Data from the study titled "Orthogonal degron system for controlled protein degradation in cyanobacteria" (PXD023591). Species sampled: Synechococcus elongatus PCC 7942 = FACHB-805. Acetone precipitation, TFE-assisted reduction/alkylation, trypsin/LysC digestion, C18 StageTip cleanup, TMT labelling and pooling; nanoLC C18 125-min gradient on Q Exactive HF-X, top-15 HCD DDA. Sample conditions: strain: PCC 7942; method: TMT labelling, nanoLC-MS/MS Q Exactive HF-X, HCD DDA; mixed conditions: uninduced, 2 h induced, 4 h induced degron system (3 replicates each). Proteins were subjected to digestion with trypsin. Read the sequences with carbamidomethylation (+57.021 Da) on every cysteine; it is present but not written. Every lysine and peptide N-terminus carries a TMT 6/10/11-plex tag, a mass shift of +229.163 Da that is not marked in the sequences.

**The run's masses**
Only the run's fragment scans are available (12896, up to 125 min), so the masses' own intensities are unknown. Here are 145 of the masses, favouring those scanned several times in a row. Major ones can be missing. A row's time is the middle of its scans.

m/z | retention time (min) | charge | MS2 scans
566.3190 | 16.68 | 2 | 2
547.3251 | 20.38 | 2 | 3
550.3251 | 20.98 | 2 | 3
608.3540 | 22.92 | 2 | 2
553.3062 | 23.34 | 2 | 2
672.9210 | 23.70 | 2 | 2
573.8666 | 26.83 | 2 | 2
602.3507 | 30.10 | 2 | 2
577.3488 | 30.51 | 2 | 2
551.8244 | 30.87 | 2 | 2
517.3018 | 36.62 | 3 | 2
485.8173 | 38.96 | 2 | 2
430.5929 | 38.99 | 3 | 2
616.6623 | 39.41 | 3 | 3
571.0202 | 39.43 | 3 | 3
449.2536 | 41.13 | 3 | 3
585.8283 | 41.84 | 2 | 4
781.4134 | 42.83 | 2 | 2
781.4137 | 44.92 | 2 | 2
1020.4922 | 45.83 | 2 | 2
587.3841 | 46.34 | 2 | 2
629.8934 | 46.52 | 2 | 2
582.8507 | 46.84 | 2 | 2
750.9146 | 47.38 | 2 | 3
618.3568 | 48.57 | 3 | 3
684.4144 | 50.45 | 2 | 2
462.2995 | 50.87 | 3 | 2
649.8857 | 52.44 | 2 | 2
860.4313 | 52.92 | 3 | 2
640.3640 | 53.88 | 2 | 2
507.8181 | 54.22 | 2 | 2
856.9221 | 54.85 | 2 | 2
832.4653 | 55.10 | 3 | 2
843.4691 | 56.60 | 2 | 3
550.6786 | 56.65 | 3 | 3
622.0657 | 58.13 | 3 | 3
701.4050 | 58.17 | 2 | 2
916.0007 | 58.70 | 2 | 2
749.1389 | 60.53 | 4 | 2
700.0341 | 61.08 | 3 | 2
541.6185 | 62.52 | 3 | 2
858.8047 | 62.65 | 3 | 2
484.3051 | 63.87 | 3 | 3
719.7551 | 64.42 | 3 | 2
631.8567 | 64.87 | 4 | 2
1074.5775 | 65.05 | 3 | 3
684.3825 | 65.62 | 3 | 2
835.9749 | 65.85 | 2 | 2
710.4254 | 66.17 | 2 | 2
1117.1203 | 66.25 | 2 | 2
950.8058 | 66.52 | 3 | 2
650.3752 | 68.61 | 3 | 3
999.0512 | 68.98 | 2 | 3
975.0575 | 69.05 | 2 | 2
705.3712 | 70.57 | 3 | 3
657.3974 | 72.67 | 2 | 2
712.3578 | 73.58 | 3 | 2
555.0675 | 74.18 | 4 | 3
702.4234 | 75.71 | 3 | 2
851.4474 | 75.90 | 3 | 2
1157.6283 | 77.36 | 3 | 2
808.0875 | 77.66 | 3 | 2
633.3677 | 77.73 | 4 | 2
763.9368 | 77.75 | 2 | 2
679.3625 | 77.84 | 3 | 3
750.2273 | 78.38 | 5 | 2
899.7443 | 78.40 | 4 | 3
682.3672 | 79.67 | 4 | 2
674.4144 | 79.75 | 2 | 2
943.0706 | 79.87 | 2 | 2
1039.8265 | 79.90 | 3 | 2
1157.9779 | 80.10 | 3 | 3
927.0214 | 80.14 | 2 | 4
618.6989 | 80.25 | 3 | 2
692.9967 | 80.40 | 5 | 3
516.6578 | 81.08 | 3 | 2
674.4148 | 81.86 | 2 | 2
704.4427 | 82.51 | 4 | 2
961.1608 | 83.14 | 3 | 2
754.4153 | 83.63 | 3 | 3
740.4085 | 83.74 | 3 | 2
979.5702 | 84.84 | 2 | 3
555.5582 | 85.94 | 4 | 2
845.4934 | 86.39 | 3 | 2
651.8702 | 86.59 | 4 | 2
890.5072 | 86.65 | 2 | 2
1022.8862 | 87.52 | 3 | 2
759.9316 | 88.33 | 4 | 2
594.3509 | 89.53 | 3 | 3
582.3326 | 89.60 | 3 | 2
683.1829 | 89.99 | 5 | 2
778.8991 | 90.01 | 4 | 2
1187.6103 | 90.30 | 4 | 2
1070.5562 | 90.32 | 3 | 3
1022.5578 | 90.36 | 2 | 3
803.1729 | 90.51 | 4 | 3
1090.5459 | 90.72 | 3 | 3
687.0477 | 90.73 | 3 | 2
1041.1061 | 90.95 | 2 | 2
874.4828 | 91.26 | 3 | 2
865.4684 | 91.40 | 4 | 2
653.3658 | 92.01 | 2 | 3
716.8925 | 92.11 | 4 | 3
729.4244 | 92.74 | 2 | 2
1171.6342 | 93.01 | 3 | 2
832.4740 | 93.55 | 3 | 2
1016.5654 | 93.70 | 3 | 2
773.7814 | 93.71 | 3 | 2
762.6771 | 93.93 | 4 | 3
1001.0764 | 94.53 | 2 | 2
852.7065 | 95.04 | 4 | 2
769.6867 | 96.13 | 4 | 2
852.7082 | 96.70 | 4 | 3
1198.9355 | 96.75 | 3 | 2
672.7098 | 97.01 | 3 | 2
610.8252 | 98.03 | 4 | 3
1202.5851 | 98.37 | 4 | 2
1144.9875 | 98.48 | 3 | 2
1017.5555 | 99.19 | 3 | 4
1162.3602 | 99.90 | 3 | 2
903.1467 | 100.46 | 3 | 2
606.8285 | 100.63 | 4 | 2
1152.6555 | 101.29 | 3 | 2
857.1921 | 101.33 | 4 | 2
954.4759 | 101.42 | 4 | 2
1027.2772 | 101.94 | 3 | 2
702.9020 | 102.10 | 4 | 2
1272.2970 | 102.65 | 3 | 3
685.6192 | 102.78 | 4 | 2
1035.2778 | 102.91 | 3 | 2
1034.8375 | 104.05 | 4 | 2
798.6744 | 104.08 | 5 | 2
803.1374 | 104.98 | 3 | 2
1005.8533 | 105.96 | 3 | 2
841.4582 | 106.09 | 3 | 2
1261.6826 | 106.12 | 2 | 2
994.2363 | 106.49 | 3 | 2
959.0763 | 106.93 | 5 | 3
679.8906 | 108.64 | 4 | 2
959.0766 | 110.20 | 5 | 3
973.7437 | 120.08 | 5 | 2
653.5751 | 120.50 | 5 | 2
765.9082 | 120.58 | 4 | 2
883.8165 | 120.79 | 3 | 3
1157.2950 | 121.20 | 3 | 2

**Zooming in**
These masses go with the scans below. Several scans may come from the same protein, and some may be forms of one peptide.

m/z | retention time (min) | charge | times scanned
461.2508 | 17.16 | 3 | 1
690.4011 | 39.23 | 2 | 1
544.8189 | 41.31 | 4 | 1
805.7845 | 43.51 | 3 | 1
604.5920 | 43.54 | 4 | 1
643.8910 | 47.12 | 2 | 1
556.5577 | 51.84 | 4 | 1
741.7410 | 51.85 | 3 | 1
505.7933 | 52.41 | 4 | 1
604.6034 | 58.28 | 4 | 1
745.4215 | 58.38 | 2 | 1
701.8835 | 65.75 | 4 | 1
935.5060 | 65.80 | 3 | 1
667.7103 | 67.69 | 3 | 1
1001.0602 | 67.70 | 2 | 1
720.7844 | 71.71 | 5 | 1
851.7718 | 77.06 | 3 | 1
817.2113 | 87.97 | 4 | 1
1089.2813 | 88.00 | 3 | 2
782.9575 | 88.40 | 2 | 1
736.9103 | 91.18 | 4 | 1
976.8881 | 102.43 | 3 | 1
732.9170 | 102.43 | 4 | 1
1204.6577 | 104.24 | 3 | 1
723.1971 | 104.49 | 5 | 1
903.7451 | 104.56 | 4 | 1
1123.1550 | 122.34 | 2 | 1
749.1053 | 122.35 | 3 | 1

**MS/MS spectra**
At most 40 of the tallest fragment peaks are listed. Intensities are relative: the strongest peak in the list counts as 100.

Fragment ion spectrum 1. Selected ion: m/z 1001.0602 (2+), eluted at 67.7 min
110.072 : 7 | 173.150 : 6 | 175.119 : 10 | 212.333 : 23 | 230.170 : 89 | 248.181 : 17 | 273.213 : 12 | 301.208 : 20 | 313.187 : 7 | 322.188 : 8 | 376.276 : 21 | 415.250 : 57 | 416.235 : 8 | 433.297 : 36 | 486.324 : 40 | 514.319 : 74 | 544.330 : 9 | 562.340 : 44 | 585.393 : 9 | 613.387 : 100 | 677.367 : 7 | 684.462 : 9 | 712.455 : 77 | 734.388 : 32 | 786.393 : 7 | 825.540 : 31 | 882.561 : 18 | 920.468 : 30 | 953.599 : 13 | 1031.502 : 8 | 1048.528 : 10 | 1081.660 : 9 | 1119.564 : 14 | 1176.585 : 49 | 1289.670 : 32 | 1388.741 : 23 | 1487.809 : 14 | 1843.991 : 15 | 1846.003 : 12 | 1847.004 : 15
Fragment annotation: 376.276 -> y1 +K, 433.297 -> y2 +G, 562.340 -> y3 +E, 677.367 -> y4 +D, 734.388 -> y5 +G, 920.468 -> y6 +W, 1048.528 -> y7 +Q, 1119.564 -> y8 +A, 1176.585 -> y9 +G, 1289.670 -> y10 +I, 1388.741 -> y11 +V, 1487.809 -> y12 +V, 301.208 -> b1 +A, 415.250 -> b2 +N, 514.319 -> b3 +V, 613.387 -> b4 +V, 712.455 -> b5 +V, 825.540 -> b6 +I, 882.561 -> b7 +G, 953.599 -> b8 +A, 1081.660 -> b9 +Q, 544.330 -> y3-H2O, 1031.502 -> y7-NH3, 273.213 -> a1, 486.324 -> a3, 585.393 -> a4, 684.462 -> a5, 313.187 -> internal NVV, 230.170 -> intact tag
Best match: ANVVVIGAQWGDEGK
Match probability: 99%
Lower-ranked matches: none found

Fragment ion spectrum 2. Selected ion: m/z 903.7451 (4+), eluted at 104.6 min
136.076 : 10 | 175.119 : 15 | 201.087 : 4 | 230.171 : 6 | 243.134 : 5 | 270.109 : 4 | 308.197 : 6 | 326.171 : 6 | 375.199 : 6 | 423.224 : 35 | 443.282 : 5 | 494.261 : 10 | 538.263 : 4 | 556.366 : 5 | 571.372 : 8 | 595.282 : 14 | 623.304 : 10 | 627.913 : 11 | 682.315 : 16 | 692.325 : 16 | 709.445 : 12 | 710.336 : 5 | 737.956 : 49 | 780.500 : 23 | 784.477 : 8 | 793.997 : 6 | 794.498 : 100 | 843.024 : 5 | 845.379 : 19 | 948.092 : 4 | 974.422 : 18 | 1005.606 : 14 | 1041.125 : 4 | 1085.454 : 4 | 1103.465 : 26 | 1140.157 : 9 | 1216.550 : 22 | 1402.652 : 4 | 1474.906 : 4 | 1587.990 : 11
Fragment annotation: 175.119 -> y1 +R, 375.199 -> y3 +AE, 538.263 -> y4 +Y, 595.282 -> y5 +G, 682.315 -> y6 +S, 845.379 -> y7 +Y, 974.422 -> y8 +E, 1103.465 -> y9 +E, 1216.550 -> y10 +I, 1402.652 -> y12 +SV, 443.282 -> b2 +NV, 556.366 -> b3 +I, 784.477 -> b5 +LD, 571.372 -> b6²⁺ +K, 627.913 -> b7²⁺ +L, 709.445 -> b8²⁺ +Y, 1474.906 -> b9 +G, 737.956 -> b9²⁺, 1587.990 -> b10 +L, 794.498 -> b10²⁺, 843.024 -> b11²⁺ +P, 948.092 -> b13²⁺ +PL, 1005.606 -> b14²⁺ +D, 1041.125 -> b15²⁺ +A, 1085.454 -> y9-H2O, 1140.157 -> b17-H2O²⁺, 201.087 -> internal AE, 243.134 -> internal IE, 308.197 -> internal LPP, 326.171 -> internal PLD, 423.224 -> internal PPLD, 494.261 -> internal PPLDA, 623.304 -> internal PPLDAE, 136.076 -> Imm-Y, 230.171 -> intact tag
Best match: NVILDKLYGLPPLDAESVIEEYSGYAER
Match probability: 90%
Lower-ranked matches: none found

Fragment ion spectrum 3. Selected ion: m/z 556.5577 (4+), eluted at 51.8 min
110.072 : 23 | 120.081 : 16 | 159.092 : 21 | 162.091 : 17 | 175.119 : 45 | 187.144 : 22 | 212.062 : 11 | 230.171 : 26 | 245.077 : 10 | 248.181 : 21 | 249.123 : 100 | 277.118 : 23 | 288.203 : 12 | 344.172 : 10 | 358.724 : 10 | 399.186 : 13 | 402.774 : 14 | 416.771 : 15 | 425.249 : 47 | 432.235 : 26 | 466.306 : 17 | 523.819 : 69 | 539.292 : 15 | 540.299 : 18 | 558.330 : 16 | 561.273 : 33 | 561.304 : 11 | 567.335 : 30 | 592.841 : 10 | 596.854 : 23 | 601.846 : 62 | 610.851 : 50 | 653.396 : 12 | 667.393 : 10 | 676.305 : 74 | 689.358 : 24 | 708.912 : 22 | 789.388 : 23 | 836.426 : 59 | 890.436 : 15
Fragment annotation: 175.119 -> y1 +R, 432.235 -> y3 +AW, 561.273 -> y4 +E, 676.305 -> y5 +D, 789.388 -> y6 +I, 890.436 -> y7 +T, 416.771 -> b5²⁺, 466.306 -> b6²⁺ +V, 523.819 -> b7²⁺ +D, 567.335 -> b8²⁺ +S, 610.851 -> b9²⁺ +S, 667.393 -> b10²⁺ +L, 344.172 -> y2-NH3, 358.724 -> b4-NH3²⁺, 558.330 -> b8-H2O²⁺, 601.846 -> b9-H2O²⁺, 708.912 -> b11-H2O²⁺, 245.077 -> internal DE, 110.072 -> Imm-H, 159.092 -> Imm-W, 230.171 -> intact tag
Best match: LRPHVVDSSLTIDEAWR
Match probability: 99%
Lower-ranked matches: none found

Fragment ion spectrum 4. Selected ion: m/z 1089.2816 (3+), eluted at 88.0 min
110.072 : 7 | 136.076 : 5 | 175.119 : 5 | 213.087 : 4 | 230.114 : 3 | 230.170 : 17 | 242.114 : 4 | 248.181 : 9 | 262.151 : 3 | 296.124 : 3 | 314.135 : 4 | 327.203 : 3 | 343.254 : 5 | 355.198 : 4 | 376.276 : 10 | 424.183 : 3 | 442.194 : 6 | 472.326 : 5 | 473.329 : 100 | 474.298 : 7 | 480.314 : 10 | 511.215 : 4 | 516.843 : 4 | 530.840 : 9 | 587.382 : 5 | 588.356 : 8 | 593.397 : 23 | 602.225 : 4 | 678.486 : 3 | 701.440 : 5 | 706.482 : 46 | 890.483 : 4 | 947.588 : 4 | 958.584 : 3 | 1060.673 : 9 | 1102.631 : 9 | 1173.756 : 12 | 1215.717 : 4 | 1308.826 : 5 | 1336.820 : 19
Fragment annotation: 376.276 -> y1 +K, 473.329 -> y2 +P, 588.356 -> y3 +D, 701.440 -> y4 +I, 958.584 -> y7 +GTV, 1102.631 -> y9 +GS, 1215.717 -> y10 +I, 343.254 -> b1 +L, 480.314 -> b2 +H, 593.397 -> b3 +L, 706.482 -> b4 +I, 947.588 -> b7 +PSG, 474.298 -> b7²⁺, 1060.673 -> b8 +I, 530.840 -> b8²⁺, 1173.756 -> b9 +L, 587.382 -> b9²⁺, 1336.820 -> b10 +Y, 678.486 -> a4, 1308.826 -> a10, 213.087 -> internal PD, 230.114 -> internal TQ, 242.114 -> internal PSG, 296.124 -> internal PDT-H2O, 314.135 -> internal PDT, 355.198 -> internal IPSG, 442.194 -> internal PDTQ, 602.225 -> internal PDTQC, 110.072 -> Imm-H, 136.076 -> Imm-Y, 230.170 -> intact tag
Best match: LHLIPSGILYPDTQCIIGSGTVIDPK
Match probability: 99%
Lower-ranked matches: none found

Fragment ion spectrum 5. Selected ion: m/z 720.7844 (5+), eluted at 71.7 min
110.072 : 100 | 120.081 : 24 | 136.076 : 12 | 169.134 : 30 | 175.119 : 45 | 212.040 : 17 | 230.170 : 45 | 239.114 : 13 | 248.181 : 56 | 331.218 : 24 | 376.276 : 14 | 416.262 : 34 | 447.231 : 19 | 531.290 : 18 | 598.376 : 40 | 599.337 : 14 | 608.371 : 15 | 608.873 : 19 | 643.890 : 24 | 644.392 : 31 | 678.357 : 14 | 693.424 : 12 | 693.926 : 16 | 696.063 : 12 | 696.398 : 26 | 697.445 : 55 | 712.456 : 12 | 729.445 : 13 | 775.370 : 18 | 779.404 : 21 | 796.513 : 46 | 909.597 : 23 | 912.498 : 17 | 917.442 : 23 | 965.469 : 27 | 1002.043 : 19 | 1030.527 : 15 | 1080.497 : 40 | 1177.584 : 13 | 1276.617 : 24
Fragment annotation: 175.119 -> y1 +R, 416.262 -> y3 +IQ, 531.290 -> y4 +D, 678.357 -> y5 +F, 779.404 -> y6 +T, 965.469 -> y8 +GE, 1080.497 -> y9 +D, 1276.617 -> y11 +PV, 331.218 -> b1 +T, 598.376 -> b4 +PLG, 697.445 -> b5 +V, 796.513 -> b6 +V, 909.597 -> b7 +I, 696.063 -> b15³⁺, 239.114 -> internal HT, 110.072 -> Imm-H, 120.081 -> Imm-F, 230.170 -> intact tag, 696.398 -> b15³⁺ iso1
Best match: TPLGVVIHTGDFKFDHTPVDGETFDIQR
Match probability: 99%
Lower-ranked matches: none found

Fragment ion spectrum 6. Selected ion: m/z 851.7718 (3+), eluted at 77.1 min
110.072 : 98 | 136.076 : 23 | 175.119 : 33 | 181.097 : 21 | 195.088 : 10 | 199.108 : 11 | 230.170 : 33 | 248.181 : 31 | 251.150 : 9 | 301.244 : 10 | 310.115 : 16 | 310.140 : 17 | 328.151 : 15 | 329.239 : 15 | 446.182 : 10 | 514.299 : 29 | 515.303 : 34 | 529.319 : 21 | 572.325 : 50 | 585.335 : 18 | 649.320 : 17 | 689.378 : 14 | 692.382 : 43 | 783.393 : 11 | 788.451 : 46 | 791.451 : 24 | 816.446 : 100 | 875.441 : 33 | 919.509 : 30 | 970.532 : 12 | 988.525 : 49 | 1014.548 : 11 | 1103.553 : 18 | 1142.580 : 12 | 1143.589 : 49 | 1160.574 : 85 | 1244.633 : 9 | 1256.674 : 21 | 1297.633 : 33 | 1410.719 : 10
Fragment annotation: 175.119 -> y1 +R, 689.378 -> y5, 875.441 -> y7 +GE, 988.525 -> y8 +I, 1103.553 -> y9 +D, 1160.574 -> y10 +G, 1297.633 -> y11 +H, 649.320 -> y11²⁺, 1410.719 -> y12 +L, 329.239 -> b1 +V, 515.303 -> b3 +GE, 572.325 -> b4 +G, 816.446 -> b6 +PF, 1014.548 -> b8 +PT, 1143.589 -> b9 +E, 1256.674 -> b10 +L, 783.393 -> b13²⁺ +HGD, 446.182 -> y3-NH3, 301.244 -> a1, 788.451 -> a6, 181.097 -> internal PT-H2O, 195.088 -> internal HG, 199.108 -> internal PT, 251.150 -> internal LH, 310.115 -> internal HGD, 310.140 -> internal PTE-H2O, 328.151 -> internal PTE, 110.072 -> Imm-H, 230.170 -> intact tag
Best match: VGEGPFPTELHGDIGELLCQR
Match probability: 99%
Lower-ranked matches: none found
Probable co-eluting peptide: EGIYVQINYTGDGSQIAPLER (3+), giving 514.299 -> y4, 529.319 -> b3, 585.335 -> y5, 692.382 -> b4, 791.451 -> b5, 919.509 -> b6, 970.532 -> y9, 1142.580 -> y11

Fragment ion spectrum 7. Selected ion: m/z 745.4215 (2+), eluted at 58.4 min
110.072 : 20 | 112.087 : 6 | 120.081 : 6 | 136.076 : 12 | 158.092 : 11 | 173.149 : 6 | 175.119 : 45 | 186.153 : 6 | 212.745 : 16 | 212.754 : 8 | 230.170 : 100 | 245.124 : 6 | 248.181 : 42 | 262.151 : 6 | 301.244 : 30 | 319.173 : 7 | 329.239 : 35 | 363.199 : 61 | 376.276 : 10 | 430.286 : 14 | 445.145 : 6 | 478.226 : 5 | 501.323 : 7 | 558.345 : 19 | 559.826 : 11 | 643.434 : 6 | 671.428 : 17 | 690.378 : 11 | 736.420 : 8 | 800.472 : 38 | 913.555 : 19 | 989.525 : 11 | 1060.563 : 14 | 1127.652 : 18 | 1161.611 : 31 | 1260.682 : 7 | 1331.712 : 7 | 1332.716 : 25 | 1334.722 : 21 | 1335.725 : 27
Fragment annotation: 175.119 -> y1 +R, 262.151 -> y2 +S, 363.199 -> y3 +T, 478.226 -> y4 +D, 690.378 -> y6 +LV, 989.525 -> y9 +GIE, 1060.563 -> y10 +A, 1161.611 -> y11 +T, 329.239 -> b1 +V, 430.286 -> b2 +T, 501.323 -> b3 +A, 558.345 -> b4 +G, 671.428 -> b5 +I, 800.472 -> b6 +E, 913.555 -> b7 +L, 1127.652 -> b9 +VD, 158.092 -> y1-NH3, 245.124 -> y2-NH3, 301.244 -> a1, 643.434 -> a5, 736.420 -> p-H2O²⁺, 112.087 -> Imm-R-NH3, 230.170 -> intact tag
Best match: VTAGIELVDTSR
Match probability: 99%
Lower-ranked matches: none found

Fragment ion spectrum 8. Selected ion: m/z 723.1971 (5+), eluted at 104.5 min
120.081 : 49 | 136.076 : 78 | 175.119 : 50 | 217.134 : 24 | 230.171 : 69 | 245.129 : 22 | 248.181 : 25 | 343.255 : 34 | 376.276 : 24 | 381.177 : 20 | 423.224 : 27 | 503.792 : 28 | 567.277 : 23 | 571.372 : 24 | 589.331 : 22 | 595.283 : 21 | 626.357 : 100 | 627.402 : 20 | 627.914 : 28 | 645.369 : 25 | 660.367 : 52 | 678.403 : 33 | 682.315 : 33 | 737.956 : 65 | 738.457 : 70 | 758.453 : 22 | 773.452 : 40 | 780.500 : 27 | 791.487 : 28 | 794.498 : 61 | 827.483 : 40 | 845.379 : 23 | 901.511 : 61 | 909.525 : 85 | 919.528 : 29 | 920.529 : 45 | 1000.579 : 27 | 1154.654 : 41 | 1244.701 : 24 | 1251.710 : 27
The same neutral mass as scan 2, in a different charge state and at about the same time. Recurring here: scan 2's b6²⁺, b7²⁺, b9²⁺, b10²⁺, y1, y5, y6 and y7.
Fragment annotation: 175.119 -> y1 +R, 595.283 -> y5, 682.315 -> y6 +S, 845.379 -> y7 +Y, 571.372 -> b6²⁺, 627.914 -> b7²⁺ +L, 737.956 -> b9²⁺ +YG, 794.498 -> b10²⁺ +L, 423.224 -> internal PPLD, 136.076 -> Imm-Y, 230.171 -> intact tag, 738.457 -> b9²⁺ iso1
Best match: NVILDKLYGLPPLDAESVIEEYSGYAER
Match probability: 90%
Lower-ranked matches: none found

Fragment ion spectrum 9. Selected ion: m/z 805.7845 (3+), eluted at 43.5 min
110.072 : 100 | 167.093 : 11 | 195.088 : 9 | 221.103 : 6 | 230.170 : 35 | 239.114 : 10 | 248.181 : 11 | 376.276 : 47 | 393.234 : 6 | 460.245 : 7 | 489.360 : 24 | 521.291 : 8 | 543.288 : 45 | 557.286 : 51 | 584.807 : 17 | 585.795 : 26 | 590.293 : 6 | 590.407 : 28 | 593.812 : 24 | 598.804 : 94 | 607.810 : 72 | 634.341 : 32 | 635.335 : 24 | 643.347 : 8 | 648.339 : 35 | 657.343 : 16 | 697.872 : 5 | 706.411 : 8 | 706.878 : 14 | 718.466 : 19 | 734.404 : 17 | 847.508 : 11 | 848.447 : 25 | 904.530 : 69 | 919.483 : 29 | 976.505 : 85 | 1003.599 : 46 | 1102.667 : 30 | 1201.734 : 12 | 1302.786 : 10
Fragment annotation: 376.276 -> y1 +K, 489.360 -> y2 +L, 590.407 -> y3 +T, 718.466 -> y4 +Q, 847.508 -> y5 +E, 904.530 -> y6 +G, 1003.599 -> y7 +V, 1102.667 -> y8 +V, 1201.734 -> y9 +V, 1302.786 -> y10 +T, 393.234 -> b1 +Y, 521.291 -> b2 +Q, 635.335 -> b4 +GG, 734.404 -> b5 +V, 848.447 -> b6 +N, 919.483 -> b7 +A, 976.505 -> b8 +G, 557.286 -> b9²⁺ +H, 607.810 -> b10²⁺ +T, 657.343 -> b11²⁺ +V, 706.878 -> b12²⁺ +V, 598.804 -> b10-H2O²⁺, 648.339 -> b11-H2O²⁺, 697.872 -> b12-H2O²⁺, 706.411 -> a5, 167.093 -> internal GH-CO, 195.088 -> internal GH, 221.103 -> internal HT-H2O, 239.114 -> internal HT, 110.072 -> Imm-H, 230.170 -> intact tag
Best match: YQGGVNAGHTVVVGEQTLK
Match probability: 99%
Lower-ranked matches: none found

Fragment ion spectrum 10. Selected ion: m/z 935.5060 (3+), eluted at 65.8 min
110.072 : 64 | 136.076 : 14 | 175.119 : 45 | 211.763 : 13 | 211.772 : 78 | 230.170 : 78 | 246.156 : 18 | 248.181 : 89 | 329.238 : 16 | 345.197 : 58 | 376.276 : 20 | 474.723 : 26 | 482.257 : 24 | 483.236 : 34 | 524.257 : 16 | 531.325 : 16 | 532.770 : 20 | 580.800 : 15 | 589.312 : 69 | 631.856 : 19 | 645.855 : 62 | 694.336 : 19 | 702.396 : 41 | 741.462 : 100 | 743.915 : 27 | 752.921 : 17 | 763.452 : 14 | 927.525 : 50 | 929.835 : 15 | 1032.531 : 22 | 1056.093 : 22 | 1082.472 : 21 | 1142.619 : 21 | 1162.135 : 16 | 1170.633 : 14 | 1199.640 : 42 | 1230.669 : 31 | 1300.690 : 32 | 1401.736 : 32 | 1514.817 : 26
Fragment annotation: 175.119 -> y1 +R, 531.325 -> y5, 741.462 -> y7 +PL, 927.525 -> y9 +GE, 1142.619 -> y11 +SQ, 1199.640 -> y12 +G, 1300.690 -> y13 +T, 1401.736 -> y14 +T, 1514.817 -> y15 +L, 1056.093 -> y20²⁺, 1162.135 -> y22²⁺ +PD, 1230.669 -> y23²⁺ +H, 345.197 -> b1 +D, 482.257 -> b2 +H, 694.336 -> b4 +PD, 483.236 -> b6²⁺ +RD, 532.770 -> b7²⁺ +V, 589.312 -> b8²⁺ +L, 645.855 -> b9²⁺ +I, 702.396 -> b10²⁺ +L, 752.921 -> b11²⁺ +T, 1032.531 -> b17²⁺, 474.723 -> b6-NH3²⁺, 524.257 -> b7-NH3²⁺, 580.800 -> b8-NH3²⁺, 743.915 -> b11-H2O²⁺, 929.835 -> p-NH3³⁺, 110.072 -> Imm-H, 230.170 -> intact tag
Best match: DHPDRDVLILTTGSQGEPLAALTR
Match probability: 99%
Lower-ranked matches: none found

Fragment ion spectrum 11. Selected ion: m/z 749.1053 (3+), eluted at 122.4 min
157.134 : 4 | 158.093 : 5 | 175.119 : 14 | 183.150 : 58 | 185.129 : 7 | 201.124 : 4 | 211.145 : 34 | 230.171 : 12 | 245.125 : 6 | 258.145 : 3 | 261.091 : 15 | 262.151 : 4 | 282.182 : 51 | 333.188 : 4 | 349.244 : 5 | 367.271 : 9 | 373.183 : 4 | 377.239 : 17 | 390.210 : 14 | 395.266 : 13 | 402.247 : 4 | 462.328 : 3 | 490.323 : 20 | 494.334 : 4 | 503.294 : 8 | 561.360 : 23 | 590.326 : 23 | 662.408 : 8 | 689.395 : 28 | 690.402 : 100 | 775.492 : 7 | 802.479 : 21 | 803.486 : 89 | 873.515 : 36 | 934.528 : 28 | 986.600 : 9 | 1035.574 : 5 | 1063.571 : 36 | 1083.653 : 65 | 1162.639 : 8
Fragment annotation: 175.119 -> y1 +R, 262.151 -> y2 +S, 333.188 -> y3 +A, 390.210 -> y4 +G, 503.294 -> y5 +L, 590.326 -> y6 +S, 689.395 -> y7 +V, 802.479 -> y8 +I, 873.515 -> y9 +A, 986.600 -> y10 +I, 1083.653 -> y11 +P, 377.239 -> b1 +F, 490.323 -> b2 +L, 561.360 -> b3 +A, 690.402 -> b4 +E, 803.486 -> b5 +L, 934.528 -> b6 +M, 1063.571 -> b7 +E, 1162.639 -> b8 +V, 158.093 -> y1-NH3, 245.125 -> y2-NH3, 373.183 -> y4-NH3, 349.244 -> a1, 462.328 -> a2, 662.408 -> a4, 775.492 -> a5, 1035.574 -> a7, 157.134 -> internal LA-CO, 183.150 -> internal PI-CO, 185.129 -> internal LA, 201.124 -> internal SL, 211.145 -> internal PI, 258.145 -> internal SLG, 261.091 -> internal ME, 282.182 -> internal PIA, 395.266 -> internal PIAI, 494.334 -> internal PIAIV, 230.171 -> intact tag
Best match: FLAELMEVPIAIVSLGASR
Match probability: 99%
Lower-ranked matches: none found

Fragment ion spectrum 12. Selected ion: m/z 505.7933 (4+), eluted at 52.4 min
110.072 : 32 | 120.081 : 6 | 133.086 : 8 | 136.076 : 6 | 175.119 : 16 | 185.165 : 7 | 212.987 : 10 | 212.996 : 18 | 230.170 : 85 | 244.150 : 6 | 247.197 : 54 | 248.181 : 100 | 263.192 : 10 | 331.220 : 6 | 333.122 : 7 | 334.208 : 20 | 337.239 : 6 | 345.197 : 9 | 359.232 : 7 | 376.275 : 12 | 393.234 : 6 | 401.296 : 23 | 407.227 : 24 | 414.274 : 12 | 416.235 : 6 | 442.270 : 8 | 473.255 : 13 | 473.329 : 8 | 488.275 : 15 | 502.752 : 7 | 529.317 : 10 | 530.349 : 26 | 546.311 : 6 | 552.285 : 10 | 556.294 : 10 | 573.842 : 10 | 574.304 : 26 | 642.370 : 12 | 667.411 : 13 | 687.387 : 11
Fragment annotation: 376.275 -> y1 +K, 473.329 -> y2 +P, 530.349 -> y3 +G, 667.411 -> y4 +H, 334.208 -> y4²⁺, 345.197 -> b1 +D, 473.255 -> b2 +Q, 574.304 -> b3 +T, 687.387 -> b4 +I, 488.275 -> y7-NH3²⁺, 556.294 -> b3-H2O, 546.311 -> a3, 110.072 -> Imm-H, 230.170 -> intact tag
Best match: DQTIIVEDPIHGPK
Match probability: 99%
Lower-ranked matches: none found

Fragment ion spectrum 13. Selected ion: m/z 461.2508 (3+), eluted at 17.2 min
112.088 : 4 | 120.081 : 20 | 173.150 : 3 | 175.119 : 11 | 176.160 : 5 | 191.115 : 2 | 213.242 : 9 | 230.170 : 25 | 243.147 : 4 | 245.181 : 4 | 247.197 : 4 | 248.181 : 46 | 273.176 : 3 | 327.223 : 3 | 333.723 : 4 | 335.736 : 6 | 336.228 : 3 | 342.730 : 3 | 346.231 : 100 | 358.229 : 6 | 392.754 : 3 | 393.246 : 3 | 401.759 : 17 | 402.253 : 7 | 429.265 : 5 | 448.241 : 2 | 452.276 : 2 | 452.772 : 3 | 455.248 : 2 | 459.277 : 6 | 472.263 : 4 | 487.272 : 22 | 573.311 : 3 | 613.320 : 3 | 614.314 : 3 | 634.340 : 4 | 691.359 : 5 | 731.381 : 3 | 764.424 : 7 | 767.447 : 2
Fragment annotation: 175.119 -> y1 +R, 448.241 -> y8²⁺, 358.229 -> b2 +GA, 487.272 -> b3 +E, 634.340 -> b4 +F, 691.359 -> b5 +G, 472.263 -> y4-NH3, 573.311 -> y5-NH3, 731.381 -> y7-NH3, 459.277 -> a3, 455.248 -> p-H2O³⁺, 112.088 -> Imm-R-NH3, 120.081 -> Imm-F, 230.170 -> intact tag
Best match: GAEFGTTTGRR
Match probability: 99%
Lower-ranked matches: none found

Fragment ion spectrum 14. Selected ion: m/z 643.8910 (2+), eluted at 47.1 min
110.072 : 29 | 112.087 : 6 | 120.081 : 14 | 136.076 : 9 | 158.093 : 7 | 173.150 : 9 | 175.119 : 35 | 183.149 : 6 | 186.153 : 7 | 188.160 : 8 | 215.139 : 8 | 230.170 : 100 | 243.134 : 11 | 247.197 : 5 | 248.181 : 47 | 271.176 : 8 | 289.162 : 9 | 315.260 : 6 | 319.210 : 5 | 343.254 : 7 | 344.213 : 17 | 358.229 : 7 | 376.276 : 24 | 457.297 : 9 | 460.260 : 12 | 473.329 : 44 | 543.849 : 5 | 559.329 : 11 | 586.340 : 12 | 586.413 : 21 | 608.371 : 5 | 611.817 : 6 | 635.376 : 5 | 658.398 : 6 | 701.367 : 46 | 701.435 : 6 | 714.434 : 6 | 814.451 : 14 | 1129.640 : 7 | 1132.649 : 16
Fragment annotation: 376.276 -> y1 +K, 473.329 -> y2 +P, 586.413 -> y3 +L, 701.435 -> y4 +D, 344.213 -> b1 +N, 457.297 -> b2 +L, 586.340 -> b3 +E, 701.367 -> b4 +D, 814.451 -> b5 +L, 635.376 -> p-NH3²⁺, 230.170 -> intact tag
Best match: NLEDLPK
Match probability: 99%
Lower-ranked matches: none found

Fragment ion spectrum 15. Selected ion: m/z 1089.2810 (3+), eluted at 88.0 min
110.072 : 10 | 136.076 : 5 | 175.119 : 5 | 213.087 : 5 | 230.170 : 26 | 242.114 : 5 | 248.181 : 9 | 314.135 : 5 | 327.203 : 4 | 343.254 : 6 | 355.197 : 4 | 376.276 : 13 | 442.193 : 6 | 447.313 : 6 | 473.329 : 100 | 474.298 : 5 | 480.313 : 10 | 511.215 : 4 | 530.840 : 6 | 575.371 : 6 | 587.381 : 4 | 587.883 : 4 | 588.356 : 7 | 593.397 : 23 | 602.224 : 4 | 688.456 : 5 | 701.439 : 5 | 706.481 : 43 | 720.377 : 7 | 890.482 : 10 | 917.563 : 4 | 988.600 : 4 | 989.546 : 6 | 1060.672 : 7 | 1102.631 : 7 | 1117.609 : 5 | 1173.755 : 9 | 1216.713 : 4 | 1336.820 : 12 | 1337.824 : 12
Same precursor as scan 4 and at about the same time. Shared peaks include that scan's b9, b9²⁺, b10, y1, y2, y3, y4 and y9.
Fragment annotation: 376.276 -> y1 +K, 473.329 -> y2 +P, 588.356 -> y3 +D, 701.439 -> y4 +I, 1102.631 -> y9, 343.254 -> b1 +L, 480.313 -> b2 +H, 593.397 -> b3 +L, 706.481 -> b4 +I, 474.298 -> b7²⁺ +PSG, 1060.672 -> b8 +I, 530.840 -> b8²⁺, 1173.755 -> b9 +L, 587.381 -> b9²⁺, 1336.820 -> b10 +Y, 213.087 -> internal PD, 242.114 -> internal PSG, 314.135 -> internal PDT, 355.197 -> internal IPSG, 442.193 -> internal PDTQ, 602.224 -> internal PDTQC, 110.072 -> Imm-H, 136.076 -> Imm-Y, 230.170 -> intact tag, 587.883 -> b9²⁺ iso1, 1337.824 -> b10 iso1
Best match: LHLIPSGILYPDTQCIIGSGTVIDPK
Match probability: 99%
Lower-ranked matches: none found
Probable co-eluting peptide: FVEDLGVQVIGGCCGTKPEHIAQLAEVATQLQAK (4+), giving 447.313 -> y2, 575.371 -> y3, 688.456 -> y4, 720.377 -> b4, 890.482 -> b6, 917.563 -> y6, 988.600 -> y7, 989.546 -> b7, 1117.609 -> b8, 1216.713 -> y9

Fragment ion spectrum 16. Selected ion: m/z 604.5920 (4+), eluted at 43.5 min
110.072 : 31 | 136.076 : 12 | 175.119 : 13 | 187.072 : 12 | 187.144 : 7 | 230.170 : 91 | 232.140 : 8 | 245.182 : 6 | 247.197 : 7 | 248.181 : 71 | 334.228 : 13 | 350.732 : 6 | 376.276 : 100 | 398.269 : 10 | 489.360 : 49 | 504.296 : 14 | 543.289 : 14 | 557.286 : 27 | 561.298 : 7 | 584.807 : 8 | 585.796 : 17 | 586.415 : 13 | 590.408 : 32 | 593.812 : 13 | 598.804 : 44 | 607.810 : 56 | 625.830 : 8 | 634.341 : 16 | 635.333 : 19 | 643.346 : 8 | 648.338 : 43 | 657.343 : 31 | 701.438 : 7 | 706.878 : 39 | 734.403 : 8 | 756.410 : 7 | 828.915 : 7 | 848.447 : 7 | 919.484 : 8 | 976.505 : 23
Same neutral mass as scan 9, in a different charge state and at about the same time. The peaks in common include that scan's b8, b9²⁺, b10²⁺, b11²⁺, b12²⁺, y1, y2 and y3.
Fragment annotation: 376.276 -> y1 +K, 489.360 -> y2 +L, 245.182 -> y2²⁺, 590.408 -> y3 +T, 635.333 -> b4, 734.403 -> b5 +V, 848.447 -> b6 +N, 919.484 -> b7 +A, 976.505 -> b8 +G, 557.286 -> b9²⁺ +H, 607.810 -> b10²⁺ +T, 657.343 -> b11²⁺ +V, 706.878 -> b12²⁺ +V, 756.410 -> b13²⁺ +V, 701.438 -> y4-NH3, 350.732 -> y4-H2O²⁺, 598.804 -> b10-H2O²⁺, 648.338 -> b11-H2O²⁺, 187.072 -> internal GE, 110.072 -> Imm-H, 136.076 -> Imm-Y, 230.170 -> intact tag
Best match: YQGGVNAGHTVVVGEQTLK
Match probability: 99%
Lower-ranked matches: none found

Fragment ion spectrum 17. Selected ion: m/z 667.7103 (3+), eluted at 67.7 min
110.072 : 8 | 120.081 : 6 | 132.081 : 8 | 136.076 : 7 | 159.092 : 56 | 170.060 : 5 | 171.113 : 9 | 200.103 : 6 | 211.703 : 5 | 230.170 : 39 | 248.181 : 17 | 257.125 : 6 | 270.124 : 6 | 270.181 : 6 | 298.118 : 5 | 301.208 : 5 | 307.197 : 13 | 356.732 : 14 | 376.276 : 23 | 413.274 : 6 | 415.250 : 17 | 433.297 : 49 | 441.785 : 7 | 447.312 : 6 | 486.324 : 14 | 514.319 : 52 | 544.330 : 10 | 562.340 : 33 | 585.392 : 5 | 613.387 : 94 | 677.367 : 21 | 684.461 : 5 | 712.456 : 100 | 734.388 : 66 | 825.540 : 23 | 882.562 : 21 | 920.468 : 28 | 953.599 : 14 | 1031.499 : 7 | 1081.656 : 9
The same neutral mass as scan 1, in a different charge state and at about the same time. The peaks in common include that scan's b8, b9, y1, y2, y3, y4, y5 and y6.
Fragment annotation: 376.276 -> y1 +K, 433.297 -> y2 +G, 562.340 -> y3 +E, 677.367 -> y4 +D, 734.388 -> y5 +G, 920.468 -> y6 +W, 301.208 -> b1 +A, 415.250 -> b2 +N, 514.319 -> b3 +V, 613.387 -> b4 +V, 712.456 -> b5 +V, 825.540 -> b6 +I, 882.562 -> b7 +G, 953.599 -> b8 +A, 1081.656 -> b9 +Q, 544.330 -> y3-H2O, 1031.499 -> y7-NH3, 486.324 -> a3, 585.392 -> a4, 684.461 -> a5, 171.113 -> internal IG, 200.103 -> internal AQ, 257.125 -> internal GAQ, 270.181 -> internal VIG, 159.092 -> Imm-W, 230.170 -> intact tag
Best match: ANVVVIGAQWGDEGK
Match probability: 99%
Lower-ranked matches: none found

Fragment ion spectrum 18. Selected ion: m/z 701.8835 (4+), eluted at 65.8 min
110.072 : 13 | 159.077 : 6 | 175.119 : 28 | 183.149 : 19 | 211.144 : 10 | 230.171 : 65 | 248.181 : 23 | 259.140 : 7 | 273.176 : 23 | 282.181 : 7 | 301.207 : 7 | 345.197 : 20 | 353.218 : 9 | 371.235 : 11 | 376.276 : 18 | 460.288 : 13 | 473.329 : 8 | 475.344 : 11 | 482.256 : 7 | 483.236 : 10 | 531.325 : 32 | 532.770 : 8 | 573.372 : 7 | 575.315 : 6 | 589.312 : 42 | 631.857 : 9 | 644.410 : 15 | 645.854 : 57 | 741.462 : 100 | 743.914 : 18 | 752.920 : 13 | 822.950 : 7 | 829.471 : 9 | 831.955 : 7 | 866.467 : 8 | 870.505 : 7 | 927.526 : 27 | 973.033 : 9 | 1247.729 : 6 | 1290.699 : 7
Same neutral mass as scan 10, in a different charge state and at about the same time. The peaks in common include that scan's b7²⁺, b8²⁺, b9²⁺, b11²⁺, y1, y5, y7 and y9.
Fragment annotation: 175.119 -> y1 +R, 460.288 -> y4 +ALT, 531.325 -> y5 +A, 644.410 -> y6 +L, 741.462 -> y7 +P, 371.235 -> y7²⁺, 870.505 -> y8 +E, 927.526 -> y9 +G, 345.197 -> b1 +D, 482.256 -> b2 +H, 483.236 -> b6²⁺, 532.770 -> b7²⁺ +V, 589.312 -> b8²⁺ +L, 1290.699 -> b9 +I, 645.854 -> b9²⁺, 752.920 -> b11²⁺ +LT, 831.955 -> b13²⁺ +TG, 259.140 -> y2-NH3, 743.914 -> b11-H2O²⁺, 822.950 -> b13-H2O²⁺, 866.467 -> b14-H2O²⁺, 159.077 -> internal TG, 183.149 -> internal PL-CO, 211.144 -> internal PL, 282.181 -> internal PLA, 353.218 -> internal PLAA, 110.072 -> Imm-H, 230.171 -> intact tag
Best match: DHPDRDVLILTTGSQGEPLAALTR
Match probability: 99%
Lower-ranked matches: none found

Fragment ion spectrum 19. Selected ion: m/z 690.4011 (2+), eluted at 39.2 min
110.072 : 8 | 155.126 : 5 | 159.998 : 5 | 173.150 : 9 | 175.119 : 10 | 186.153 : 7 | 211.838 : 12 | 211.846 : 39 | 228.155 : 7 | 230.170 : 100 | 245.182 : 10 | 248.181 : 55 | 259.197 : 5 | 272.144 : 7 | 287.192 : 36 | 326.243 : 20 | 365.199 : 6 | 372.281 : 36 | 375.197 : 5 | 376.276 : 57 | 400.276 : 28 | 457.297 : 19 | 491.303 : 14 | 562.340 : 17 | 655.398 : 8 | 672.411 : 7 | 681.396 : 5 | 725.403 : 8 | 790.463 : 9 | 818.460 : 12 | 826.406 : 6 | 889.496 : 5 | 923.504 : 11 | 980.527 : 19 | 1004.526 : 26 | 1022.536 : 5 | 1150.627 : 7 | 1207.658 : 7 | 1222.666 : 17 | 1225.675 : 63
Fragment annotation: 376.276 -> y1 +K, 491.303 -> y2 +D, 562.340 -> y3 +A, 725.403 -> y4 +Y, 923.504 -> y6 +PT, 980.527 -> y7 +G, 287.192 -> b1 +G, 400.276 -> b2 +I, 457.297 -> b3 +G, 655.398 -> b5 +PT, 818.460 -> b6 +Y, 889.496 -> b7 +A, 1004.526 -> b8 +D, 259.197 -> a1, 372.281 -> a2, 790.463 -> a6, 681.396 -> p-H2O²⁺, 230.170 -> intact tag
Best match: GIGPTYADK
Match probability: 99%
Lower-ranked matches: none found

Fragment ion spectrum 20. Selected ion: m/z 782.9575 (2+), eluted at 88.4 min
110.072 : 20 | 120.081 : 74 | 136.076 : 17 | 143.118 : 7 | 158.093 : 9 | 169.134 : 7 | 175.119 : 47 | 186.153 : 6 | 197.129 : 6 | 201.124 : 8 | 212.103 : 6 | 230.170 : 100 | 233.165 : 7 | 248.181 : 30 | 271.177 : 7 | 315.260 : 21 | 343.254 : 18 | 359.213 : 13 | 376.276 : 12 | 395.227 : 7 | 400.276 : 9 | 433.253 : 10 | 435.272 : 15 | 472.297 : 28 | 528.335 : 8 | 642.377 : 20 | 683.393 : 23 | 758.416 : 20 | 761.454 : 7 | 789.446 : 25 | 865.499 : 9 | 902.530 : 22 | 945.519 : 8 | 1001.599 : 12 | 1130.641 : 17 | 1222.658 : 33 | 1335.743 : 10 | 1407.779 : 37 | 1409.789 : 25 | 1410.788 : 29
Fragment annotation: 175.119 -> y1 +R, 435.272 -> y3 +FI, 1222.658 -> y10, 343.254 -> b1 +I, 400.276 -> b2 +G, 528.335 -> b3 +Q, 642.377 -> b4 +N, 789.446 -> b5 +F, 902.530 -> b6 +L, 1001.599 -> b7 +V, 1130.641 -> b8 +E, 158.093 -> y1-NH3, 271.177 -> y2-NH3, 315.260 -> a1, 761.454 -> a5, 120.081 -> Imm-F, 230.170 -> intact tag
Best match: IGQNFLVEFIR
Match probability: 99%
Lower-ranked matches: none found

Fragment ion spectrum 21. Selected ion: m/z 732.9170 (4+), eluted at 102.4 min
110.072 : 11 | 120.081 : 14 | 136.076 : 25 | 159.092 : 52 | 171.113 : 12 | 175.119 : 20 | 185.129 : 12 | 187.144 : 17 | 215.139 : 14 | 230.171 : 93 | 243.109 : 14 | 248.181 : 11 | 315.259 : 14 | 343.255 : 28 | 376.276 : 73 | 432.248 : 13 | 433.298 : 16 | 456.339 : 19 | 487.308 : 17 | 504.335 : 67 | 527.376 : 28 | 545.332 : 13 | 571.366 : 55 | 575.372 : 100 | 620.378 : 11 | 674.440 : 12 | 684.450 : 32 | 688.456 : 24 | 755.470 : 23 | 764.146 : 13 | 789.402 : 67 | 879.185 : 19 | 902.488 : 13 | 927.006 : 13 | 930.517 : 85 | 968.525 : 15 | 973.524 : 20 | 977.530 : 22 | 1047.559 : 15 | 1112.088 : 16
Fragment annotation: 376.276 -> y1 +K, 504.335 -> y2 +Q, 575.372 -> y3 +A, 688.456 -> y4 +I, 343.255 -> b1 +I, 456.339 -> b2 +L, 571.366 -> b3 +D, 684.450 -> b4 +L, 930.517 -> b6 +MD, 927.006 -> b14²⁺, 977.530 -> b15²⁺ +T, 487.308 -> y2-NH3, 968.525 -> b15-H2O²⁺, 1112.088 -> b17-H2O²⁺, 315.259 -> a1, 171.113 -> internal GL, 185.129 -> internal IA, 187.144 -> internal LT-CO, 215.139 -> internal LT, 159.092 -> Imm-W, 230.171 -> intact tag
Best match: ILDLMDPEGLREQLTWTIAQK
Match probability: 99%
Lower-ranked matches: none found

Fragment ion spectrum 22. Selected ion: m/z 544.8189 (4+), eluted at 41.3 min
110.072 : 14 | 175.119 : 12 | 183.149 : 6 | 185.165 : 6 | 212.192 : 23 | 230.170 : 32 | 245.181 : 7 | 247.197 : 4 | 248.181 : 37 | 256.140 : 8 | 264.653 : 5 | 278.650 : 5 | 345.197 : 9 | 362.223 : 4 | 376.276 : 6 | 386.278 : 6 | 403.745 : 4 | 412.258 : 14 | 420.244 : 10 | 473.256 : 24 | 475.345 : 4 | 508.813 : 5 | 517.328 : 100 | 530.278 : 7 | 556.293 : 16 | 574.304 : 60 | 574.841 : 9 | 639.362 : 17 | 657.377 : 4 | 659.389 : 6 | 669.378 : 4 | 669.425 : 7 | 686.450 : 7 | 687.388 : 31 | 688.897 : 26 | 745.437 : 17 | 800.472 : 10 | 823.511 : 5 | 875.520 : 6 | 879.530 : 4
Against scan 12, this peptide measures about 156.10 Da heavier. Shared peaks include that scan's b1, b2, b3 and b4. Moved by the same mass, divided by the ion's charge: that scan's y3 to 686.450 (y4 here), y4 to 823.511 (y5 here), y4²⁺ to 412.258 (y5²⁺ here).
Fragment annotation: 175.119 -> y1 +R, 686.450 -> y4 +GPK, 823.511 -> y5 +H, 412.258 -> y5²⁺, 517.328 -> y7²⁺ +PI, 574.841 -> y8²⁺ +D, 639.362 -> y9²⁺ +E, 688.897 -> y10²⁺ +V, 745.437 -> y11²⁺ +I, 345.197 -> b1 +D, 473.256 -> b2 +Q, 574.304 -> b3 +T, 687.388 -> b4 +I, 800.472 -> b5 +I, 669.425 -> y4-NH3, 403.745 -> y5-NH3²⁺, 508.813 -> y7-NH3²⁺, 556.293 -> b3-H2O, 669.378 -> b4-H2O, 659.389 -> a4, 110.072 -> Imm-H, 230.170 -> intact tag
Best match: DQTIIVEDPIHGPKR
Match probability: 99%
Lower-ranked matches: none found

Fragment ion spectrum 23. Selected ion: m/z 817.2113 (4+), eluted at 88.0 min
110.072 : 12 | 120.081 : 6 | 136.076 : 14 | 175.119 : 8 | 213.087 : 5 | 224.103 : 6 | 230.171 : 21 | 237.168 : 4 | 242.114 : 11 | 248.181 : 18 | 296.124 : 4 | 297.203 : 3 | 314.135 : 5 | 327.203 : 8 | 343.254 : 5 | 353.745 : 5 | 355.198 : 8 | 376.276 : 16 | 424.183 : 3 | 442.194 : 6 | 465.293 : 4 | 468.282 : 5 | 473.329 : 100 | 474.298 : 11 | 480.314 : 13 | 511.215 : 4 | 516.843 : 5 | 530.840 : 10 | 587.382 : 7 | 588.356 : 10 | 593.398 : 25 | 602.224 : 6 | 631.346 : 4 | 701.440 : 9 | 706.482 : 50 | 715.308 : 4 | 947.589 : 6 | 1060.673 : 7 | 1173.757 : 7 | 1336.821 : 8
Same neutral mass as scan 15, at another charge and at about the same time. The peaks in common include scan 15's b8²⁺, b9, b9²⁺, b10, y1, y2, y3 and y4.
Fragment annotation: 376.276 -> y1 +K, 473.329 -> y2 +P, 237.168 -> y2²⁺, 588.356 -> y3 +D, 701.440 -> y4 +I, 343.254 -> b1 +L, 480.314 -> b2 +H, 593.398 -> b3 +L, 297.203 -> b3²⁺, 706.482 -> b4 +I, 353.745 -> b4²⁺, 947.589 -> b7 +PSG, 474.298 -> b7²⁺, 1060.673 -> b8 +I, 530.840 -> b8²⁺, 1173.757 -> b9 +L, 587.382 -> b9²⁺, 1336.821 -> b10 +Y, 465.293 -> b7-H2O²⁺, 213.087 -> internal PD, 224.103 -> internal PSG-H2O, 242.114 -> internal PSG, 296.124 -> internal PDT-H2O, 314.135 -> internal PDT, 355.198 -> internal IPSG, 442.194 -> internal PDTQ, 468.282 -> internal PSGIL, 602.224 -> internal PDTQC, 631.346 -> internal PSGILY, 715.308 -> internal PDTQCI, 110.072 -> Imm-H, 136.076 -> Imm-Y, 230.171 -> intact tag
Best match: LHLIPSGILYPDTQCIIGSGTVIDPK
Match probability: 90%
Lower-ranked matches: none found

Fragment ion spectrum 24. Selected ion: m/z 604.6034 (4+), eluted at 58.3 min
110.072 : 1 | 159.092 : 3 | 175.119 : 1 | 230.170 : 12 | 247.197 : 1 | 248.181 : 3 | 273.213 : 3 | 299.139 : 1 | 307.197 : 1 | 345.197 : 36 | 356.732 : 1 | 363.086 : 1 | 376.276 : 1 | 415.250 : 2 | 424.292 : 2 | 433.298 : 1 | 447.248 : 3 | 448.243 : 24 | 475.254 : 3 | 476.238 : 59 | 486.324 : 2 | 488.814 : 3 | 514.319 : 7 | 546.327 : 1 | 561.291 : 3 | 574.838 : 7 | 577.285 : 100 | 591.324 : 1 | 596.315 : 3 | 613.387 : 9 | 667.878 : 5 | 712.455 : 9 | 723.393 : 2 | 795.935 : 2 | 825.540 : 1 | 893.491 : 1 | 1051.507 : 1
Compared with scan 17, this peptide measures about 414.28 Da heavier. Recurring here: scan 17's b2, b3, b4, b5, b6, y1 and y2.
Fragment annotation: 376.276 -> y1 +K, 433.298 -> y2 +G, 424.292 -> y4²⁺ +GK, 488.814 -> y5²⁺ +E, 546.327 -> y6²⁺ +D, 574.838 -> y7²⁺ +G, 667.878 -> y8²⁺ +W, 795.935 -> y11²⁺ +GAQ, 415.250 -> b2 +AN, 514.319 -> b3 +V, 613.387 -> b4 +V, 712.455 -> b5 +V, 825.540 -> b6 +I, 723.393 -> y9-NH3²⁺, 893.491 -> y13-NH3²⁺, 273.213 -> a1, 486.324 -> a3, 159.092 -> Imm-W, 230.170 -> intact tag
Best match: ANVVVIGAQWGDEGKGK
Match probability: 99%
Lower-ranked matches: none found

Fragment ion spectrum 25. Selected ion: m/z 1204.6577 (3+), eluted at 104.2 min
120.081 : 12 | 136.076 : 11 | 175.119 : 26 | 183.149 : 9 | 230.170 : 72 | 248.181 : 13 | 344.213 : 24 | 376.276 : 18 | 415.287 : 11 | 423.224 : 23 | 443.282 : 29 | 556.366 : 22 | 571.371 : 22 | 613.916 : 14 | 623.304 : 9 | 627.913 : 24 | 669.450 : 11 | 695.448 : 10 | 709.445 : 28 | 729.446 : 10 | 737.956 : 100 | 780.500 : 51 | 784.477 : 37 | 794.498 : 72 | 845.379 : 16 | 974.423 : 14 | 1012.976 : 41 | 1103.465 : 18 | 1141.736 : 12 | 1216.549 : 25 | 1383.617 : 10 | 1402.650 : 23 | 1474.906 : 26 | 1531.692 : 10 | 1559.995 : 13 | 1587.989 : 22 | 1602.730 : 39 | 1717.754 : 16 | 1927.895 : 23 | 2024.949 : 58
The same neutral mass as scan 2, at another charge and at about the same time. Shared peaks include scan 2's b10, b10²⁺, y1, y7, y8, y9, y10 and y12.
Fragment annotation: 175.119 -> y1 +R, 845.379 -> y7, 974.423 -> y8 +E, 1103.465 -> y9 +E, 1216.549 -> y10 +I, 1402.650 -> y12 +SV, 1531.692 -> y13 +E, 1602.730 -> y14 +A, 1717.754 -> y15 +D, 1927.895 -> y17 +PL, 2024.949 -> y18 +P, 1012.976 -> y18²⁺, 344.213 -> b1 +N, 443.282 -> b2 +V, 556.366 -> b3 +I, 669.450 -> b4 +L, 784.477 -> b5 +D, 1141.736 -> b6 +K, 571.371 -> b6²⁺, 627.913 -> b7²⁺ +L, 709.445 -> b8²⁺ +Y, 1474.906 -> b9 +G, 737.956 -> b9²⁺, 1587.989 -> b10 +L, 794.498 -> b10²⁺, 729.446 -> b9-NH3²⁺, 415.287 -> a2, 1559.995 -> a10, 423.224 -> internal PPLD, 623.304 -> internal PPLDAE, 136.076 -> Imm-Y, 230.170 -> intact tag
Best match: NVILDKLYGLPPLDAESVIEEYSGYAER
Match probability: 90%
Lower-ranked matches: none found

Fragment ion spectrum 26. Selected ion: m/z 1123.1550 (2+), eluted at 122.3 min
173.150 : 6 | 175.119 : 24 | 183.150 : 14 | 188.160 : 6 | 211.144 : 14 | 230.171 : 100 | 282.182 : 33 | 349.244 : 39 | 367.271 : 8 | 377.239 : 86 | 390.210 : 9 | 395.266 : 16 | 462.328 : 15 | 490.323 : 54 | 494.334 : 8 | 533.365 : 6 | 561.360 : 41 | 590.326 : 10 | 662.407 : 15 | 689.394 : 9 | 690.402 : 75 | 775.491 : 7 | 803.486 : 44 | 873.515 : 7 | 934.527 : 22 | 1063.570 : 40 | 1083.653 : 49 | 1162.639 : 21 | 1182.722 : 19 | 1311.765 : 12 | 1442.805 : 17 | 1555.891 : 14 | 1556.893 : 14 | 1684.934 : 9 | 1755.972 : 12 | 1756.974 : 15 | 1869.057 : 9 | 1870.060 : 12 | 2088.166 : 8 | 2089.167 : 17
Same neutral mass as scan 11, at another charge and at about the same time. Shared peaks include that scan's b7, b8, y1, y4, y6, y7, y9 and y11.
Fragment annotation: 175.119 -> y1 +R, 390.210 -> y4 +GAS, 590.326 -> y6 +SL, 689.394 -> y7 +V, 873.515 -> y9 +AI, 1083.653 -> y11 +PI, 1182.722 -> y12 +V, 1311.765 -> y13 +E, 1442.805 -> y14 +M, 1555.891 -> y15 +L, 1684.934 -> y16 +E, 1755.972 -> y17 +A, 1869.057 -> y18 +L, 377.239 -> b1 +F, 490.323 -> b2 +L, 561.360 -> b3 +A, 690.402 -> b4 +E, 803.486 -> b5 +L, 934.527 -> b6 +M, 1063.570 -> b7 +E, 1162.639 -> b8 +V, 1556.893 -> b12, 349.244 -> a1, 462.328 -> a2, 533.365 -> a3, 662.407 -> a4, 775.491 -> a5, 183.150 -> internal PI-CO, 211.144 -> internal PI, 282.182 -> internal PIA, 395.266 -> internal PIAI, 494.334 -> internal PIAIV, 230.171 -> intact tag, 1756.974 -> y17 iso1, 1870.060 -> y18 iso1
Best match: FLAELMEVPIAIVSLGASR
Match probability: 90%
Lower-ranked matches: none found

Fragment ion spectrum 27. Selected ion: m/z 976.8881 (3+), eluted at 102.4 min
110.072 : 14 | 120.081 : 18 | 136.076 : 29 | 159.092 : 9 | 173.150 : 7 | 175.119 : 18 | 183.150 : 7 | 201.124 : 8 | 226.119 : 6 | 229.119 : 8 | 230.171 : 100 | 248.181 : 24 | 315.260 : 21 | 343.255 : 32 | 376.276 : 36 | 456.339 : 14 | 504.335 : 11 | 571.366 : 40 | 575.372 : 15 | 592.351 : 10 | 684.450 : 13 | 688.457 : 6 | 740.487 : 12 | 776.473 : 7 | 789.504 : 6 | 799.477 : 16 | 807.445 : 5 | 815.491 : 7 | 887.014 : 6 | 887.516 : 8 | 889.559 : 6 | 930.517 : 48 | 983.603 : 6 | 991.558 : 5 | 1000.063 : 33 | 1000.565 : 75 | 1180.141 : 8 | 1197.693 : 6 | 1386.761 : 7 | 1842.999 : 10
The same neutral mass as scan 21, at another charge and at about the same time. The peaks in common include that scan's b2, b3, b4, b6, y1, y2, y3 and y4.
Fragment annotation: 376.276 -> y1 +K, 504.335 -> y2 +Q, 575.372 -> y3 +A, 688.457 -> y4 +I, 789.504 -> y5 +T, 887.014 -> y13²⁺, 1000.063 -> y15²⁺ +PE, 343.255 -> b1 +I, 456.339 -> b2 +L, 571.366 -> b3 +D, 684.450 -> b4 +L, 815.491 -> b5 +M, 930.517 -> b6 +D, 991.558 -> y15-NH3²⁺, 315.260 -> a1, 201.124 -> internal LD-CO, 229.119 -> internal LD, 159.092 -> Imm-W, 230.171 -> intact tag, 887.516 -> y13²⁺ iso1, 1000.565 -> y15²⁺ iso1
Best match: ILDLMDPEGLREQLTWTIAQK
Match probability: 99%
Lower-ranked matches: none found

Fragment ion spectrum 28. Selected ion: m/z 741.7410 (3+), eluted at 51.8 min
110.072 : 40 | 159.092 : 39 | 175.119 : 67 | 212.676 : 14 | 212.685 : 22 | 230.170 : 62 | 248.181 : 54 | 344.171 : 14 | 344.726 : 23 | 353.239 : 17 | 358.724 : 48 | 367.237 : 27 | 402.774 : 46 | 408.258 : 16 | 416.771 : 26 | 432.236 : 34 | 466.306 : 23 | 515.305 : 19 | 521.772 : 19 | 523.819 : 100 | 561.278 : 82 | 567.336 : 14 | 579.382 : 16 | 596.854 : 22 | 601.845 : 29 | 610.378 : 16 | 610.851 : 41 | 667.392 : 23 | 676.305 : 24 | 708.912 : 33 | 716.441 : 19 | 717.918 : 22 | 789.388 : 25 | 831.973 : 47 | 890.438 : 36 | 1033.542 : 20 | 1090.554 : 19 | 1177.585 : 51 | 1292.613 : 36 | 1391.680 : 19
The same neutral mass as scan 3, in a different charge state and at about the same time. Recurring here: that scan's b9²⁺, b10²⁺, y1, y3, y4, y5, y6 and y7.
Fragment annotation: 175.119 -> y1 +R, 432.236 -> y3 +AW, 561.278 -> y4 +E, 676.305 -> y5 +D, 789.388 -> y6 +I, 890.438 -> y7 +T, 1090.554 -> y9 +SL, 1177.585 -> y10 +S, 1292.613 -> y11 +D, 1391.680 -> y12 +V, 367.237 -> b4²⁺, 416.771 -> b5²⁺ +V, 466.306 -> b6²⁺ +V, 523.819 -> b7²⁺ +D, 567.336 -> b8²⁺ +S, 610.851 -> b9²⁺ +S, 667.392 -> b10²⁺ +L, 717.918 -> b11²⁺ +T, 831.973 -> b13²⁺ +ID, 344.171 -> y2-NH3, 579.382 -> b3-NH3, 716.441 -> b4-NH3, 358.724 -> b4-NH3²⁺, 408.258 -> b5-NH3²⁺, 515.305 -> b7-NH3²⁺, 601.845 -> b9-H2O²⁺, 708.912 -> b11-H2O²⁺, 110.072 -> Imm-H, 159.092 -> Imm-W, 230.170 -> intact tag
Best match: LRPHVVDSSLTIDEAWR
Match probability: 98%
Lower-ranked matches: none found

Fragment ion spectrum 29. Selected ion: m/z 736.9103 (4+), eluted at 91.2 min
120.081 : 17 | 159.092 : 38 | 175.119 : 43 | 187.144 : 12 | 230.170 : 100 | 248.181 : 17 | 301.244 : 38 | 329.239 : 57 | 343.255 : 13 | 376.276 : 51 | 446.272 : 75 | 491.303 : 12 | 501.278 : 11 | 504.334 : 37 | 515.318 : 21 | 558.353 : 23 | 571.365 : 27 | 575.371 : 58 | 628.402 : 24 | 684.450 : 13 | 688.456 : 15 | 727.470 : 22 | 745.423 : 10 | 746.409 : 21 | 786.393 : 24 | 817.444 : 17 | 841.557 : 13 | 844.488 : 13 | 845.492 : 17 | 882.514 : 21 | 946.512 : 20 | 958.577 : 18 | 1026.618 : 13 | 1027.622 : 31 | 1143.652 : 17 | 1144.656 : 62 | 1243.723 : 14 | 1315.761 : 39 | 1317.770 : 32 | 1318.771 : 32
Relative to scan 27, this peptide measures about 15.97 Da heavier. Recurring here: that scan's b1, b3, b4, y1, y2, y3 and y4.
Fragment annotation: 376.276 -> y1 +K, 504.334 -> y2 +Q, 575.371 -> y3 +A, 688.456 -> y4 +I, 1317.770 -> y9, 343.255 -> b1 +I, 571.365 -> b3 +LD, 684.450 -> b4 +L, 946.512 -> b6 +M[Oxidation]D, 882.514 -> b6-CH4SO, 159.092 -> Imm-W, 230.170 -> intact tag, 1318.771 -> y9 iso1
Best match: ILDLM[Oxidation]DPEGLREQLTWTIAQK
Match probability: 90%
Lower-ranked matches: none found
Probable co-eluting peptide: VWLVLADASLR (2+), giving 175.119 -> y1, 446.272 -> y4, 515.318 -> b2, 628.402 -> b3, 727.470 -> b4, 745.423 -> y7, 844.488 -> y8, 1026.618 -> b7, 1143.652 -> y10

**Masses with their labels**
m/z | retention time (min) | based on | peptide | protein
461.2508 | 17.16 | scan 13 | GAEFGTTTGRR | purA
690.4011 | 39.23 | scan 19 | GIGPTYADK | purA
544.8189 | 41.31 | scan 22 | DQTIIVEDPIHGPKR | purA
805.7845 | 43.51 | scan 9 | YQGGVNAGHTVVVGEQTLK | purA
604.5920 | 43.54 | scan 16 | YQGGVNAGHTVVVGEQTLK | purA
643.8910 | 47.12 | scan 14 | NLEDLPK | purA
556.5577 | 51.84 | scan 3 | LRPHVVDSSLTIDEAWR | purA
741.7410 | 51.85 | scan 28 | LRPHVVDSSLTIDEAWR | purA
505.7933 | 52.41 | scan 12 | DQTIIVEDPIHGPK | purA
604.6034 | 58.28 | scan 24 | ANVVVIGAQWGDEGKGK | purA
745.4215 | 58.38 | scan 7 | VTAGIELVDTSR | rnj
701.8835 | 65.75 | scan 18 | DHPDRDVLILTTGSQGEPLAALTR | rnj
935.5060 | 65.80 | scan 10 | DHPDRDVLILTTGSQGEPLAALTR | rnj
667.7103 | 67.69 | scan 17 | ANVVVIGAQWGDEGK | purA
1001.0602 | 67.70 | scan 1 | ANVVVIGAQWGDEGK | purA
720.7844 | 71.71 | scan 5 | TPLGVVIHTGDFKFDHTPVDGETFDIQR | rnj
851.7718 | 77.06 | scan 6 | VGEGPFPTELHGDIGELLCQR | purA
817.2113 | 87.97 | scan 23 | LHLIPSGILYPDTQCIIGSGTVIDPK | purA
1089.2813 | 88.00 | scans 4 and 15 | LHLIPSGILYPDTQCIIGSGTVIDPK | purA
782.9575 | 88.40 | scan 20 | IGQNFLVEFIR | rnj
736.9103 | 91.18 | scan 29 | ILDLM[Oxidation]DPEGLREQLTWTIAQK | purA
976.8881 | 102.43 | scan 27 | ILDLMDPEGLREQLTWTIAQK | purA
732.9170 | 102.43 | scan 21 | ILDLMDPEGLREQLTWTIAQK | purA
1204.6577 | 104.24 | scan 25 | NVILDKLYGLPPLDAESVIEEYSGYAER | purA
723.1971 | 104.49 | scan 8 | NVILDKLYGLPPLDAESVIEEYSGYAER | purA
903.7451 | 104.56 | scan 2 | NVILDKLYGLPPLDAESVIEEYSGYAER | purA
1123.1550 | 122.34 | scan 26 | FLAELMEVPIAIVSLGASR | purA
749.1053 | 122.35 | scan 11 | FLAELMEVPIAIVSLGASR | purA

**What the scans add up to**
- Scans 1, 2, 3, 4, 6, 8, 9, 11, 12, 13, 14, 15, 16, 17, 19, 21, 22, 23, 24, 25, 26, 27, 28 and 29: 14 peptides of Adenylosuccinate synthetase (purA, Q31KI0). These scans cover residues 2-18, 33-77, 131-139, 147-212, 272-303, 385-391 and 399-432 of its 444 residues.
- Scans 5, 7, 10, 18 and 20: 4 peptides of Ribonuclease J (rnj, Q31M43). These scans cover residues 145-155, 170-197, 304-327 and 452-463 of its 609 residues.